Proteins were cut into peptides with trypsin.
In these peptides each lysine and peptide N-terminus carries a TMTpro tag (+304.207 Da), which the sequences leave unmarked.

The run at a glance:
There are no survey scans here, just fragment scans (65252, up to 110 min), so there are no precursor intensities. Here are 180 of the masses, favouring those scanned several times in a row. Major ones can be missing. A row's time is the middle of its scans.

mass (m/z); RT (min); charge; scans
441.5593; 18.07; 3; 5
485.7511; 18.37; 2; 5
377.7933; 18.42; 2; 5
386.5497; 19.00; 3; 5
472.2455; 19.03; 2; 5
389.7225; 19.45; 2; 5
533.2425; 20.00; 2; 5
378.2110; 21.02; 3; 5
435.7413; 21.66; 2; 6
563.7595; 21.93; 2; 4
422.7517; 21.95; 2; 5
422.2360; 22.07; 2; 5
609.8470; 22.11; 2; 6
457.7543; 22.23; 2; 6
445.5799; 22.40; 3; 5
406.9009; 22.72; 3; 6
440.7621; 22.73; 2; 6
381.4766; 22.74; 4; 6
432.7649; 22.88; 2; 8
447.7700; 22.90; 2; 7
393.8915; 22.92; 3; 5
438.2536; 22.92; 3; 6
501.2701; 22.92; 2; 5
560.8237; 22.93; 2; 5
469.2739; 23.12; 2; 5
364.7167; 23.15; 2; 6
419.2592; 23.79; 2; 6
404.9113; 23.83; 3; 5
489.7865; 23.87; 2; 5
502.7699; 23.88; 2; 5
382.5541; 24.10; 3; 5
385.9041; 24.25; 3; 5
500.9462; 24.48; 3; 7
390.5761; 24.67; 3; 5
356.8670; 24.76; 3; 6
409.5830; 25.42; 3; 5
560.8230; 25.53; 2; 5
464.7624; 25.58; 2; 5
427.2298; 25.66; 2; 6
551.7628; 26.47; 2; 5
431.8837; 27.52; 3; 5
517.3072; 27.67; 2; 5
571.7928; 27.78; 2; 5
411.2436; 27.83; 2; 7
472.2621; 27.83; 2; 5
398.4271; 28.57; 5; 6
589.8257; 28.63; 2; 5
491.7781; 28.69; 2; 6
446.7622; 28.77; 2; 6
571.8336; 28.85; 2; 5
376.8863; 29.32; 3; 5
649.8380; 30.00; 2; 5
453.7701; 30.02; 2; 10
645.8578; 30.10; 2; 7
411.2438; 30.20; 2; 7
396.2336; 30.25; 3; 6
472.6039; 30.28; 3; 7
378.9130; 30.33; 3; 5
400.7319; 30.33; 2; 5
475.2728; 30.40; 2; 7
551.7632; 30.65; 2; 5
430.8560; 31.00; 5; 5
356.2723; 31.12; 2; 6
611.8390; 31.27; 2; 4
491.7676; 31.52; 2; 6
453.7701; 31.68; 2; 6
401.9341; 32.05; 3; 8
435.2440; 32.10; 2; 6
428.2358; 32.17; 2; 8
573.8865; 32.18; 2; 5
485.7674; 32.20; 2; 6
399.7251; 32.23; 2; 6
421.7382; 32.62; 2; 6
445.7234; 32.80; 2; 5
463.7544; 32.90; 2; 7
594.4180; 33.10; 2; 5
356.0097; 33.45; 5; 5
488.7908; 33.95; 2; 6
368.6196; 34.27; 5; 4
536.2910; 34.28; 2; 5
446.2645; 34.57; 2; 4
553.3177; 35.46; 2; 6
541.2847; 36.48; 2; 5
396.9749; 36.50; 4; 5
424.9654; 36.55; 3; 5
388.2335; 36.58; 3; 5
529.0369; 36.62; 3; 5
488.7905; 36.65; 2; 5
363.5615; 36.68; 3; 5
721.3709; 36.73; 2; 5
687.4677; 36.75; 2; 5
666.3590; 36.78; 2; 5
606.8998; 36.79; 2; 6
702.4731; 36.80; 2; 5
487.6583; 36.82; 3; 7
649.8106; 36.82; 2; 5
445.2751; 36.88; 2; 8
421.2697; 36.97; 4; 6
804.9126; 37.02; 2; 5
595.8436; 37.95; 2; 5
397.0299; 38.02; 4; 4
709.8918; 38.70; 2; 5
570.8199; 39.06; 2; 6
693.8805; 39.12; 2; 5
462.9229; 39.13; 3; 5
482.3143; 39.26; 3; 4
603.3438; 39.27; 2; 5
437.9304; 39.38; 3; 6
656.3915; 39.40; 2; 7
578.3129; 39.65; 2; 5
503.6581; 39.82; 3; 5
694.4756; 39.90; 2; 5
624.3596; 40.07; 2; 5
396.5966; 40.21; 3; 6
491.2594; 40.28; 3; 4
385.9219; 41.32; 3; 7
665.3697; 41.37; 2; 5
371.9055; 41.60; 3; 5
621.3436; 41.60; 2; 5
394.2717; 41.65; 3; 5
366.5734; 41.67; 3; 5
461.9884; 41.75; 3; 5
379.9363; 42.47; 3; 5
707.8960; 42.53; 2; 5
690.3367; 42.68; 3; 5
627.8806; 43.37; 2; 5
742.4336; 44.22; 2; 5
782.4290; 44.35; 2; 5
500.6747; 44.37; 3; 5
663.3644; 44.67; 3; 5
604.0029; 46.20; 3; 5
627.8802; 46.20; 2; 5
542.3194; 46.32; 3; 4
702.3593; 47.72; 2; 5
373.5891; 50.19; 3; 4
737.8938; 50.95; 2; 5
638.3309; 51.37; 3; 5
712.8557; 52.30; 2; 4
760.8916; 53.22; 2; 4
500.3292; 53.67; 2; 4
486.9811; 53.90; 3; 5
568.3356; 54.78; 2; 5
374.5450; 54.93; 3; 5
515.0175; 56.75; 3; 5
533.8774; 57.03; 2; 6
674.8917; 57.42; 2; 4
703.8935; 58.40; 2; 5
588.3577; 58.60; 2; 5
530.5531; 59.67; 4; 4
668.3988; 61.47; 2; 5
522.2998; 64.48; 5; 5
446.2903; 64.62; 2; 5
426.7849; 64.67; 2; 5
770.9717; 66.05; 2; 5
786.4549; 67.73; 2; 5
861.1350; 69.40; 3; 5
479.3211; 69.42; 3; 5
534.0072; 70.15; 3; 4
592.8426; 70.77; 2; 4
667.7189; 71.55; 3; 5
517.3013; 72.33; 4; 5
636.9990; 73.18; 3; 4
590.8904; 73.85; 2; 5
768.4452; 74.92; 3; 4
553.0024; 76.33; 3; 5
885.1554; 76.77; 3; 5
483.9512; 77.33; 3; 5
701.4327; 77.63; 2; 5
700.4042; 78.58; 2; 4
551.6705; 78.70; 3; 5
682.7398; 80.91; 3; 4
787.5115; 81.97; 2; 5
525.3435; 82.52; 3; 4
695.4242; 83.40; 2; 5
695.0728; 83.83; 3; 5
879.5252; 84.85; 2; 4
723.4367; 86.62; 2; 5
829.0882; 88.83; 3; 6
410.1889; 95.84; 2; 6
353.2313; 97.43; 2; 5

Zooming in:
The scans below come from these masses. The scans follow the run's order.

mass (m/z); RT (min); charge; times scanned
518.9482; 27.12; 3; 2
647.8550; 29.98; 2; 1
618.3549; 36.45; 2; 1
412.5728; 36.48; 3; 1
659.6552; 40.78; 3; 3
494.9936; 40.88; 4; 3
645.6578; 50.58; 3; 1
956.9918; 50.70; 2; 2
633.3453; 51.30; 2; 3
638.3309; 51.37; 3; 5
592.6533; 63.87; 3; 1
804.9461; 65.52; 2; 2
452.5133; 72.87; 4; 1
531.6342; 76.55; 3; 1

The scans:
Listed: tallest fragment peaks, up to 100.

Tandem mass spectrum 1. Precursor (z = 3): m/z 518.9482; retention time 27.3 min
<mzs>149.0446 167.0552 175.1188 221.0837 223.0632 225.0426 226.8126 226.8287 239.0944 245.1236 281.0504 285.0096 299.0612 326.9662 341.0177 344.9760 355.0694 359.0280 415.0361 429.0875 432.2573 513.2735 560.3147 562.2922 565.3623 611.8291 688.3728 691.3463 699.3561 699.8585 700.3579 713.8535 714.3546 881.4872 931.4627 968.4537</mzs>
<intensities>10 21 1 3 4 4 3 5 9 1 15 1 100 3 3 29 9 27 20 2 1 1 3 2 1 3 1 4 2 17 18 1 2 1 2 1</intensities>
Leading candidate: YRDQQGAVASR [90%]
Annotated peaks:
- 611.8291: b8^2
- 560.3147: y6
- 562.2922: b7^2
- 931.4627: y9
- 175.1188: y1
- 688.3728: y7
- 245.1236: y2-NH3
- 513.2735: precursor-NH3^3
- 432.2573: y4

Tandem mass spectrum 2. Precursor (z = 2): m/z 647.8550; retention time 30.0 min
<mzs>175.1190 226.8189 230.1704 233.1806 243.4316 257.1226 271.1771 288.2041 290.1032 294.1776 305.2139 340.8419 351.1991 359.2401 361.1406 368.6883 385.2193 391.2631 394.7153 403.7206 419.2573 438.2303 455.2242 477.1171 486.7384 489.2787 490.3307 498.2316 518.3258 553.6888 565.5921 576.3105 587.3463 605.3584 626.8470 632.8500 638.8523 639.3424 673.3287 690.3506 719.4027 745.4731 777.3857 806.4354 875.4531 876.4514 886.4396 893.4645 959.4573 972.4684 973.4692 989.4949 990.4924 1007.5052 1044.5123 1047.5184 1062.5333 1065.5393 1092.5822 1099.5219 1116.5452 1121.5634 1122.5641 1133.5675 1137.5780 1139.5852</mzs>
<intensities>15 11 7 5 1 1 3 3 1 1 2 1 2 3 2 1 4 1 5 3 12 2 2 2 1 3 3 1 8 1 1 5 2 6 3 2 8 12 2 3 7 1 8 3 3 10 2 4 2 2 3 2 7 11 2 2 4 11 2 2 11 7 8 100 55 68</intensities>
Leading candidate: NVSNSSNIR [99%]
Annotated peaks:
- 175.1190: y1
- 419.2573: b1
- 639.3424: precursor-NH3^2
- 1007.5052: b7
- 876.4514: y8
- 777.3857: y7
- 638.8523: precursor-H2O^2
- 518.3258: b2
- 719.4027: b4
- 605.3584: b3
- 576.3105: y5
- 893.4645: b6
- 385.2193: y3-NH3
- 806.4354: b5
- 875.4531: b6-H2O
- 271.1771: y2-NH3
- 489.2787: y4
- 490.3307: a2
- 288.2041: y2
- 690.3506: y6
- 305.2139: cleaved tag
- 673.3287: y6-NH3
- 587.3463: b3-H2O
- 989.4949: b7-H2O
- 391.2631: a1

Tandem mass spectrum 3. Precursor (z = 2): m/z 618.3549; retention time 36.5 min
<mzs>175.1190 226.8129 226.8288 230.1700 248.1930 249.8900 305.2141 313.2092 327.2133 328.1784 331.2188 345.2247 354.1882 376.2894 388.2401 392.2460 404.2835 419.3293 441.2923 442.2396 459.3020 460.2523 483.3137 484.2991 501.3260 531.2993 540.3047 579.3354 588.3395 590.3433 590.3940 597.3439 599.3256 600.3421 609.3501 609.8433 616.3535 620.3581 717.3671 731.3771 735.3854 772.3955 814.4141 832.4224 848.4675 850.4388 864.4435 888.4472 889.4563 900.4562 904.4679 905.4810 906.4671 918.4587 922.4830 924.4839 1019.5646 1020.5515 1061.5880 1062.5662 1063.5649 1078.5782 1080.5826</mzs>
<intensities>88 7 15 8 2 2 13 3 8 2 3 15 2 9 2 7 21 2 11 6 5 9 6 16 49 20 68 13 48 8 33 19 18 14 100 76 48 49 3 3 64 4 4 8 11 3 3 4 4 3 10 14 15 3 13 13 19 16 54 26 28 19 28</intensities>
Leading candidate: VTDDIGRR [99%]
Annotated peaks:
- 609.3501: precursor-H2O^2
- 175.1190: y1
- 609.8433: precursor-NH3^2
- 735.3854: b4
- 1061.5880: b7
- 620.3581: b3
- 501.3260: y4
- 616.3535: y5
- 404.2835: b1
- 531.2993: b7^2
- 599.3256: y5-NH3
- 484.2991: y4-NH3
- 905.4810: b6
- 305.2141: cleaved tag
- 848.4675: b5
- 376.2894: a1
- 832.4224: y7
- 327.2133: int IGR
- 442.2396: int DIGR
- 483.3137: y4-H2O
- 814.4141: y7-H2O
- 331.2188: y2
- 717.3671: b4-H2O
- 313.2092: y2-H2O
- 731.3771: y6
- 388.2401: y3

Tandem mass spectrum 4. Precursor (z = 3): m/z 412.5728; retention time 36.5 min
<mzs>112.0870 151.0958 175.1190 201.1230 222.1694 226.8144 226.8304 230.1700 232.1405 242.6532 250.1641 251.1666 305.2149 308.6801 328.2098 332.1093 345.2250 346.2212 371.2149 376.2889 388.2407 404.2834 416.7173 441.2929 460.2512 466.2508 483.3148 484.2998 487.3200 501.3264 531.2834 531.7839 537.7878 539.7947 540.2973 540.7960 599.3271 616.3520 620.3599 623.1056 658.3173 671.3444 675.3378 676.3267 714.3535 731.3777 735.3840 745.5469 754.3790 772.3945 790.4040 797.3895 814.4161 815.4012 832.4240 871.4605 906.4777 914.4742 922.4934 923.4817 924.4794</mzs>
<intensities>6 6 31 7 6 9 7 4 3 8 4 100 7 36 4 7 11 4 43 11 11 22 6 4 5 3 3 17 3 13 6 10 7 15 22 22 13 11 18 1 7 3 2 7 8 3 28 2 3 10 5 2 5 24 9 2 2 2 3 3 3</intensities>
Same neutral mass as scan 3, in a different charge state and at about the same time. The peaks in common include that scan's b3, b4, y1, y3, y4, y5, y6 and y7.
Leading candidate: VTDDIGRR [99%]
Annotated peaks:
- 251.1666: y4^2
- 371.2149: y3-NH3
- 308.6801: y5^2
- 175.1190: y1
- 735.3840: b4
- 815.4012: y7-NH3
- 404.2834: b1
- 620.3599: b3
- 484.2998: y4-NH3
- 501.3264: y4
- 599.3271: y5-NH3
- 388.2407: y3
- 616.3520: y5
- 376.2889: a1
- 832.4240: y7
- 242.6532: y4-NH3^2
- 714.3535: y6-NH3
- 332.1093: int TDD
- 305.2149: cleaved tag
- 416.7173: y7^2
- 112.0870: R-NH3 immonium
- 814.4161: y7-H2O
- 487.3200: b2-H2O
- 483.3148: y4-H2O
- 731.3777: y6

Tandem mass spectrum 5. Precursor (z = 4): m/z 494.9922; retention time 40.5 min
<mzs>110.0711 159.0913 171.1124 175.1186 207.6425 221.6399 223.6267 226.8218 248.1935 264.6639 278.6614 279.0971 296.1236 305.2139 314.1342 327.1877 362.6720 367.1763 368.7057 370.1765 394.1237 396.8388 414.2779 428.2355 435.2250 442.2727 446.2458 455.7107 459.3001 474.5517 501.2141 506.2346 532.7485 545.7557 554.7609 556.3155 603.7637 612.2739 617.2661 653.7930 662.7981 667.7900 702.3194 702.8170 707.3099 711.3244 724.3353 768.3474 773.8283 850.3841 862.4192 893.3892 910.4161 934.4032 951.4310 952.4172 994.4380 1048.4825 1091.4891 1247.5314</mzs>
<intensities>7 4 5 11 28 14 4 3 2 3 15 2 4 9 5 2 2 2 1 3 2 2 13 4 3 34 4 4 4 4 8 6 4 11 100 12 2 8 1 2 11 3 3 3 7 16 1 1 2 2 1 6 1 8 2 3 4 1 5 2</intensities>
Leading candidate: HNPTDPTWYDRDR [99%]
Annotated peaks:
- 554.7609: y8^2
- 442.2727: b1
- 711.3244: y11^2
- 278.6614: b2^2
- 221.6399: b1^2
- 414.2779: a1
- 556.3155: b2
- 662.7981: y10^2
- 545.7557: y8-H2O^2
- 175.1186: y1
- 305.2139: cleaved tag
- 612.2739: y9^2
- 707.3099: y5-NH3
- 110.0711: H immonium
- 893.3892: y6-NH3
- 506.2346: y7^2
- 314.1342: int PTD
- 1091.4891: y8-NH3
- 428.2355: y3-H2O
- 455.7107: y6^2
- 994.4380: y7-NH3
- 296.1236: int PTD-H2O
- 474.5517: y11^3
- 159.0913: W immonium
- 446.2458: y3
- 223.6267: y3^2
- 702.8170: y11-NH3^2
- 702.3194: y11-H2O^2
- 435.2250: b5^2
- 370.1765: y8^3
- 279.0971: int YD
- 327.1877: b3^2
- 362.6720: y5^2
- 603.7637: y9-NH3^2
- 653.7930: y10-H2O^2
- 368.7057: b4-H2O^2
- 724.3353: y5
- 768.3474: y12^2
- 910.4161: y6

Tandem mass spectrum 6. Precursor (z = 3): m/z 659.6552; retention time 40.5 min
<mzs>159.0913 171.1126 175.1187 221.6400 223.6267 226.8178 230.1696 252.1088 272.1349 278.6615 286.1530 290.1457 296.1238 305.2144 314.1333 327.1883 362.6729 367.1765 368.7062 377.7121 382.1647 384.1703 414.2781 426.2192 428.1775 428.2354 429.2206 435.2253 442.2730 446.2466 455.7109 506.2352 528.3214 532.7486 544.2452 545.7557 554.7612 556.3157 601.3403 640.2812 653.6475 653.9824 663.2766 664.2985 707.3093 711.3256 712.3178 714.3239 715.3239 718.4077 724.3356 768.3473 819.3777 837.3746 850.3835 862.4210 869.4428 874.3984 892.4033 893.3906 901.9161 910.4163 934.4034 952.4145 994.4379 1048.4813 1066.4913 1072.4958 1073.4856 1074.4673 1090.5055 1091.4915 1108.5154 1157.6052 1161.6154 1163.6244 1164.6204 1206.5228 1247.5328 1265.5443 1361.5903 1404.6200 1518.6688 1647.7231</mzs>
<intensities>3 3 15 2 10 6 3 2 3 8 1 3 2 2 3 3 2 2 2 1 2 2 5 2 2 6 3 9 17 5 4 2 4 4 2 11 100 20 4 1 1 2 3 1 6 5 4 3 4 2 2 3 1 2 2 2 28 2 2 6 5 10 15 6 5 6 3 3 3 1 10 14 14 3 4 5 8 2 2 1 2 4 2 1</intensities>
Same neutral mass as scan 5, in a different charge state and at about the same time. Shared peaks include that scan's y5, y5^2, y6, y6^2, y7^2, y8^2, y11^2 and y12^2.
Leading candidate: HNPTDPTWYDRDR [99%]
Annotated peaks:
- 554.7612: y8^2
- 869.4428: b5
- 556.3157: b2
- 442.2730: b1
- 175.1187: y1
- 1108.5154: y8
- 1091.4915: y8-NH3
- 545.7557: y8-H2O^2
- 1090.5055: y8-H2O
- 910.4163: y6
- 223.6267: y3^2
- 435.2253: b5^2
- 278.6615: b2^2
- 893.3906: y6-NH3
- 428.2354: y3-H2O
- 707.3093: y5-NH3
- 901.9161: b12^2
- 414.2781: a1
- 711.3256: y11^2
- 994.4379: y7-NH3
- 446.2466: y3
- 455.7109: y6^2
- 528.3214: a2
- 1404.6200: y11-NH3
- 768.3473: y12^2
- 314.1333: int PTD
- 290.1457: y2
- 272.1349: y2-H2O
- 327.1883: b3^2
- 429.2206: y3-NH3
- 663.2766: int PTWYD
- 159.0913: W immonium
- 506.2352: y7^2
- 653.9824: precursor-NH3^3
- 305.2144: cleaved tag
- 428.1775: int NPTD
- 221.6400: b1^2
- 426.2192: b5-H2O^2
- 544.2452: y4-NH3
- 368.7062: b4-H2O^2
- 362.6729: y5^2
- 724.3356: y5
- 296.1238: int PTD-H2O
- 1206.5228: y9-NH3
- 892.4033: y6-H2O
- 1518.6688: y12-NH3
- 819.3777: int PTWYDR
- 653.6475: precursor-H2O^3
- 377.7121: b4^2

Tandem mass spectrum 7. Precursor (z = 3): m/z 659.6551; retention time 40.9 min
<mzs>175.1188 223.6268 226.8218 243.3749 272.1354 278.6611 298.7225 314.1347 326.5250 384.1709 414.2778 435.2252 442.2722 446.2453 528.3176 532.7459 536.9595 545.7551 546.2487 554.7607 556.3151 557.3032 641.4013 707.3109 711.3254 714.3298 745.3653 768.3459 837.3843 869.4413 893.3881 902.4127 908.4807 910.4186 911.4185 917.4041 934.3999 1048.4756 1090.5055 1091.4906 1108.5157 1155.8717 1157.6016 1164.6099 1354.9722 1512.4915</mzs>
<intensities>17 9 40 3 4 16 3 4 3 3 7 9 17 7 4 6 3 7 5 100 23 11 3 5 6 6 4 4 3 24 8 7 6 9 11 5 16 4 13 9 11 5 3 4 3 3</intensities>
Same precursor as scan 6 and at about the same time. Shared peaks include scan 6's y1, y3, y3^2, y6, y8, y8^2, y11^2 and y12^2.
Leading candidate: HNPTDPTWYDRDR [99%]
Annotated peaks:
- 554.7607: y8^2
- 869.4413: b5
- 556.3151: b2
- 175.1188: y1
- 442.2722: b1
- 278.6611: b2^2
- 1090.5055: y8-H2O
- 1108.5157: y8
- 1091.4906: y8-NH3
- 223.6268: y3^2
- 910.4186: y6
- 435.2252: b5^2
- 893.3881: y6-NH3
- 446.2453: y3
- 545.7551: y8-H2O^2
- 414.2778: a1
- 711.3254: y11^2
- 546.2487: y8-NH3^2
- 707.3109: y5-NH3
- 272.1354: y2-H2O
- 314.1347: int PTD
- 528.3176: a2
- 768.3459: y12^2

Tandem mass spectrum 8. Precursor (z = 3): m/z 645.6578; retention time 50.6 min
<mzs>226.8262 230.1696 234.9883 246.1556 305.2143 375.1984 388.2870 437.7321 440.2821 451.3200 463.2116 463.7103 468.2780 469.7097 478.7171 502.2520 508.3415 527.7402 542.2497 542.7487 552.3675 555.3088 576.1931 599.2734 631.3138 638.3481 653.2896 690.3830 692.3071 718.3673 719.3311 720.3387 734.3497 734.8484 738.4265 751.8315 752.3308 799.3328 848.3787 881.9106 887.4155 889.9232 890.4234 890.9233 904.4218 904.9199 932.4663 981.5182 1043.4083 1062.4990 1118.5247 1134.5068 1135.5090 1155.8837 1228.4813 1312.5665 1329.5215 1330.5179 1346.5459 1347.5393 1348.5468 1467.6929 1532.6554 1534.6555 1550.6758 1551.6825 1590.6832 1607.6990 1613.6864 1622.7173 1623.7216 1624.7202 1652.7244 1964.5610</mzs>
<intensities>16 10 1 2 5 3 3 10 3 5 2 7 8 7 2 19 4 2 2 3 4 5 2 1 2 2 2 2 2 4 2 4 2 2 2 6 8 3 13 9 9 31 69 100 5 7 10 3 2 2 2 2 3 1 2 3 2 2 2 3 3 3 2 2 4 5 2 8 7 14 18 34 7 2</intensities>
Leading candidate: YSYVDENGETK + a sodium ion in place of a proton (+21.982 Da) (site open) [40%]
Annotated peaks:
- 502.2520: y6^2
- 932.4663: b5
- 468.2780: b1
- 305.2143: cleaved tag
- 451.3200: y1
- 555.3088: b2
- 718.3673: b3
- 552.3675: y2
- 1467.6929: y10
- 440.2821: a1
- 734.8484: y10^2+i
- 738.4265: y4
- 1118.5247: y7
- 690.3830: a3
- 734.3497: y10^2

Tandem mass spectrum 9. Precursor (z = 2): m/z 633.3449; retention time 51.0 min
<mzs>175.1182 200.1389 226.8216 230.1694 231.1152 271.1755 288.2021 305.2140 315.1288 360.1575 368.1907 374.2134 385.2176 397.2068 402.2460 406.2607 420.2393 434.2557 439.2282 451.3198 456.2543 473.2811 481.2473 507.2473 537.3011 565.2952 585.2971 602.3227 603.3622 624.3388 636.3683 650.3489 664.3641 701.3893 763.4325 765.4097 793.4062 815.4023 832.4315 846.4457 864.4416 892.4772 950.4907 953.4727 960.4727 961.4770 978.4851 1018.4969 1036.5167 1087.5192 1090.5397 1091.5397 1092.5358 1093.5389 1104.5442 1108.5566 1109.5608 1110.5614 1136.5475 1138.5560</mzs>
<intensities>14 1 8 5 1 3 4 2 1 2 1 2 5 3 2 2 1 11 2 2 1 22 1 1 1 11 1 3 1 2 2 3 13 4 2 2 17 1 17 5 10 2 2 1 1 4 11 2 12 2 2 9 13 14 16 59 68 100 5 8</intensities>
Leading candidate: EMVEANLR [99%]
Annotated peaks:
- 473.2811: y4
- 832.4315: y7
- 793.4062: b4
- 175.1182: y1
- 664.3641: b3
- 565.2952: b2
- 978.4851: b6
- 434.2557: b1
- 864.4416: b5
- 385.2176: y3-NH3
- 701.3893: y6
- 288.2021: y2
- 271.1755: y2-NH3
- 602.3227: y5
- 950.4907: a6
- 636.3683: a3
- 406.2607: a1
- 305.2140: cleaved tag
- 624.3388: precursor-H2O^2
- 360.1575: int MVE
- 765.4097: a4
- 402.2460: y3
- 456.2543: y4-NH3
- 537.3011: a2
- 315.1288: int EAN
- 815.4023: y7-NH3
- 585.2971: y5-NH3
- 960.4727: b6-H2O

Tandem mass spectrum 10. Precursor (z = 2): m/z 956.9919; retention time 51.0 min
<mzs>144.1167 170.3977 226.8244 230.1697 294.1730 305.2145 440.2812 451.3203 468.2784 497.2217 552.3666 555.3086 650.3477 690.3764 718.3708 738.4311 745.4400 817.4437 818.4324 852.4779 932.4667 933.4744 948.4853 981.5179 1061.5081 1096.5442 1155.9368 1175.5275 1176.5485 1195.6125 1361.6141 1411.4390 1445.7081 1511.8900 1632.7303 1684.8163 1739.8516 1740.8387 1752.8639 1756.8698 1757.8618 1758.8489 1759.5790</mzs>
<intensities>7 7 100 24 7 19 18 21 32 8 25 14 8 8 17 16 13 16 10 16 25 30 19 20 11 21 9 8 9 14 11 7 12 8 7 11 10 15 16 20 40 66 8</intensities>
Leading candidate: YSYVDENGETK [99%]
Annotated peaks:
- 468.2784: b1
- 552.3666: y2
- 932.4667: b5
- 1096.5442: y7
- 451.3203: y1
- 981.5179: y6
- 948.4853: precursor-NH3^2
- 305.2145: cleaved tag
- 440.2812: a1
- 718.3708: b3
- 817.4437: b4
- 738.4311: y4
- 852.4779: y5
- 1195.6125: y8
- 555.3086: b2
- 1445.7081: y10
- 1061.5081: b6
- 1361.6141: b9
- 690.3764: a3

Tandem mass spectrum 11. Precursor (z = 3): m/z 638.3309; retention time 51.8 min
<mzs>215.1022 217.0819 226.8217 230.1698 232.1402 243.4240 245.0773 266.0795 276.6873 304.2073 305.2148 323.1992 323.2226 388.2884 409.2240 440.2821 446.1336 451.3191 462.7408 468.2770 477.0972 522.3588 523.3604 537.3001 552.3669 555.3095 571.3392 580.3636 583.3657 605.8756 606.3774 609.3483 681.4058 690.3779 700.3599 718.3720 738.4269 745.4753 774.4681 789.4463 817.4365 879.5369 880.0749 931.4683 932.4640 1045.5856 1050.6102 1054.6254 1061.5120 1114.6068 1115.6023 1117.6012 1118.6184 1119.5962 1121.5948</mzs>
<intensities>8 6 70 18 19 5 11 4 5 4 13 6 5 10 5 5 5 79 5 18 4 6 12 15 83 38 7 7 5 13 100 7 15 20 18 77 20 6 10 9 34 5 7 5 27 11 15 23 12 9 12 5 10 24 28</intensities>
Same neutral mass as scan 10, at another charge. Shared peaks include that scan's b2, b3, b4, b5, b6, y1, y2 and y4.
Leading candidate: YSYVDENGETK [99%]
Annotated peaks:
- 552.3669: y2
- 451.3191: y1
- 718.3720: b3
- 555.3095: b2
- 817.4365: b4
- 932.4640: b5
- 738.4269: y4
- 690.3779: a3
- 700.3599: b3-H2O
- 468.2770: b1
- 537.3001: b2-H2O
- 681.4058: y3
- 305.2148: cleaved tag
- 1061.5120: b6
- 245.0773: int DE
- 789.4463: a4
- 215.1022: int VD
- 217.0819: int DE-CO
- 276.6873: y2^2
- 440.2821: a1

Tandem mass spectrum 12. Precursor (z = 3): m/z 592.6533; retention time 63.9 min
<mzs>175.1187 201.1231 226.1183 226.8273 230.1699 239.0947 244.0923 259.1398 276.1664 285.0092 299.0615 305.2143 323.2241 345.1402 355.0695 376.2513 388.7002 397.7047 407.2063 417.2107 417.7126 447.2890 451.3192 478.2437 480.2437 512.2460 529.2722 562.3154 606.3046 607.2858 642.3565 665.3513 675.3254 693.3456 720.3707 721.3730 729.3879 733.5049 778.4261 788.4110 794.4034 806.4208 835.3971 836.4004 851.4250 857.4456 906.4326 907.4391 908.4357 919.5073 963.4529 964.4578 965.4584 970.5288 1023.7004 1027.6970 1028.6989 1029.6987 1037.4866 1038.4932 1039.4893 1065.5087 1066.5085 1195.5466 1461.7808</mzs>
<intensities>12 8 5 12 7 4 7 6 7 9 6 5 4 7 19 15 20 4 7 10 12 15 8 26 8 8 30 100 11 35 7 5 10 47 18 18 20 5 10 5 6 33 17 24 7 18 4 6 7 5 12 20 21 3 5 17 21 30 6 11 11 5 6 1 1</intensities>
Leading candidate: ADDSLIQSLPQER [99%]
Annotated peaks:
- 806.4208: b5
- 529.2722: y4
- 729.3879: y6
- 857.4456: y7
- 376.2513: b1
- 175.1187: y1
- 606.3046: b3
- 675.3254: b4-H2O
- 778.4261: a5
- 512.2460: y4-NH3
- 642.3565: y5
- 788.4110: b5-H2O
- 919.5073: b6
- 305.2143: cleaved tag
- 970.5288: y8
Probably co-isolated: AADM[Oxidation]TGADIEAMTR/3 at m/z 591.62, with y2 276.1664, y3 407.2063, b2 447.2890, y4 478.2437, b3 562.3154, y5 607.2858, y6 720.3707, y7 835.3971, y8 906.4326, y9 963.4529

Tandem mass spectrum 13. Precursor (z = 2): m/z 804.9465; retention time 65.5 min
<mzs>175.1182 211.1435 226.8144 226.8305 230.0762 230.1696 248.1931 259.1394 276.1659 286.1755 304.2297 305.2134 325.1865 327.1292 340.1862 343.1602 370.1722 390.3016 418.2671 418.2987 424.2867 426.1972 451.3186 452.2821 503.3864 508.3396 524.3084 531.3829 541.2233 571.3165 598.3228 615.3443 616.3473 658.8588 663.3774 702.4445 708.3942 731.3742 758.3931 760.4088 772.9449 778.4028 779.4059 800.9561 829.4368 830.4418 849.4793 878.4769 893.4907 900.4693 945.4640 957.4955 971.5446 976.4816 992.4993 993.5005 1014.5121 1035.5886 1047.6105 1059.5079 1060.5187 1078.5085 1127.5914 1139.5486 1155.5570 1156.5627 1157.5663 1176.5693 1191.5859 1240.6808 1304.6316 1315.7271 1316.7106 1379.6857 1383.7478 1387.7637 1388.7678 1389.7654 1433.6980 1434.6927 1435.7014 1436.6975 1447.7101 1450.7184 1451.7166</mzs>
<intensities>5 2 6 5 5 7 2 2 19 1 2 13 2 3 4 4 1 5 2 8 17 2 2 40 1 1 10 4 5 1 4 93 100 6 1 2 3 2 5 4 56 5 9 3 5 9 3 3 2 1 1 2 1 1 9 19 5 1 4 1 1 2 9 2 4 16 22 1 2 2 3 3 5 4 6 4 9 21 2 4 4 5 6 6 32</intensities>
Leading candidate: IIGGGM[Oxidation]PVGAFGGR [90%]
Annotated peaks:
- 772.9449: precursor-CH4SO^2
- 305.2134: cleaved tag
- 1127.5914: y13-CH4SO
- 418.2987: b1
- 1014.5121: y12-CH4SO
- 175.1182: y1
- 390.3016: a1
- 760.4088: y8
- 531.3829: b2
- 849.4793: b6
- 702.4445: b5
- 1078.5085: y12
- 1191.5859: y13
- 503.3864: a2
- 900.4693: y10-CH4SO
Probably co-isolated: FPNDVDPIETR/2 at m/z 803.92, with y2 276.1659, y5 615.3443, b3 663.3774, b4 778.4028, y7 829.4368, b6 992.4993, y10 1155.5570

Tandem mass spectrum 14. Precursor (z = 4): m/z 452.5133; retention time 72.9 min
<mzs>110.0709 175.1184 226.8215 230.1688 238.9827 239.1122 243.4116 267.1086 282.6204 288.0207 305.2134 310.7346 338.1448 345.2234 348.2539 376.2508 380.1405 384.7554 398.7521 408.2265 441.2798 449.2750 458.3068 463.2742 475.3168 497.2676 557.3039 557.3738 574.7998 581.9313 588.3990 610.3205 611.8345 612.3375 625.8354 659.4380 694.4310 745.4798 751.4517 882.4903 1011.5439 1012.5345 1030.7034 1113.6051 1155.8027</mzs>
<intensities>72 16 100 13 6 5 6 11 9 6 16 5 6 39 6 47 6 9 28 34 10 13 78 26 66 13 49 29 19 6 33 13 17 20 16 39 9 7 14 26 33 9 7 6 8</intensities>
Leading candidate: AVIAHEMGHVLGLR [99%]
Annotated peaks:
- 458.3068: y4
- 110.0709: H immonium
- 475.3168: b2
- 557.3039: b8^2
- 376.2508: b1
- 345.2234: y3
- 659.4380: b4
- 1011.5439: y9
- 588.3990: b3
- 557.3738: y5
- 398.7521: b5^2
- 463.2742: b6^2
- 882.4903: y8
- 574.7998: y10^2
- 175.1184: y1
- 305.2134: cleaved tag
- 625.8354: b9^2
- 751.4517: y7
- 497.2676: y9-H2O^2
- 610.3205: y11^2
- 267.1086: int HE
- 441.2798: y4-NH3
- 694.4310: y6
- 1113.6051: b8
- 338.1448: int AHE
- 348.2539: a1
- 239.1122: int HE-CO

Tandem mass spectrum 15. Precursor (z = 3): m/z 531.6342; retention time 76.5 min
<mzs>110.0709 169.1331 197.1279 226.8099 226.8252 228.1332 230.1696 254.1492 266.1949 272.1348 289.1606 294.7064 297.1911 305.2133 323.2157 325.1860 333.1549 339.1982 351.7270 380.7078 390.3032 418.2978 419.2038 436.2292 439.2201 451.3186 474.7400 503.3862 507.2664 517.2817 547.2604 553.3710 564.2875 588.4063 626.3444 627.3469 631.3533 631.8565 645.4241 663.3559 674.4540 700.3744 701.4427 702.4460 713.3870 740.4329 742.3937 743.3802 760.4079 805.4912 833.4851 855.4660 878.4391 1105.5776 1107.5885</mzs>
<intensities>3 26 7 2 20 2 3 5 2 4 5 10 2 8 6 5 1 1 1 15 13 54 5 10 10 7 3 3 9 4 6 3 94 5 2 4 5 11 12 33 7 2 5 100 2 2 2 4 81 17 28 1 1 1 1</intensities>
Relative to scan 13, this peptide measures about 16.00 Da lighter. The peaks in common include scan 13's b1, b5 and y8. Shifted by that mass: scan 13's b6 to 833.4851.
Leading candidate: IIGGGMPVGAFGGR [99%]
Annotated peaks:
- 702.4460: b5
- 564.2875: y6
- 760.4079: y8
- 418.2978: b1
- 663.3559: y7
- 833.4851: b6
- 169.1331: int PV-CO
- 805.4912: a6
- 380.7078: y8^2
- 390.3032: a1
- 645.4241: b4
- 436.2292: y4
- 507.2664: y5
- 305.2133: cleaved tag
- 674.4540: a5
- 197.1279: int PV
- 547.2604: y6-NH3
- 419.2038: y4-NH3
- 254.1492: int PVG
- 325.1860: int PVGA
- 588.4063: b3
- 289.1606: y3
- 743.3802: y8-NH3
- 272.1348: y3-NH3
- 503.3862: a2
- 474.7400: y10^2
- 228.1332: int IGG
- 333.1549: int GAFG

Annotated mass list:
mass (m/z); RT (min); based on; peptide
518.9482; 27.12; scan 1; YRDQQGAVASR
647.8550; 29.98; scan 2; NVSNSSNIR
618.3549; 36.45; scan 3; VTDDIGRR
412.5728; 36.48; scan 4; VTDDIGRR
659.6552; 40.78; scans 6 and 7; HNPTDPTWYDRDR
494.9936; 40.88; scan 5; HNPTDPTWYDRDR
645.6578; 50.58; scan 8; YSYVDENGETK, carrying a sodium ion in place of a proton (+21.982 Da) at an undetermined site (only a guess)
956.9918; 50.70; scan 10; YSYVDENGETK
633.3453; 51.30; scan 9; EMVEANLR
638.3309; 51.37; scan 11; YSYVDENGETK
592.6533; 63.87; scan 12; ADDSLIQSLPQER
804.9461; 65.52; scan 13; IIGGGM[Oxidation]PVGAFGGR
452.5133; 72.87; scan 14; AVIAHEMGHVLGLR
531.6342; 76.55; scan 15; IIGGGMPVGAFGGR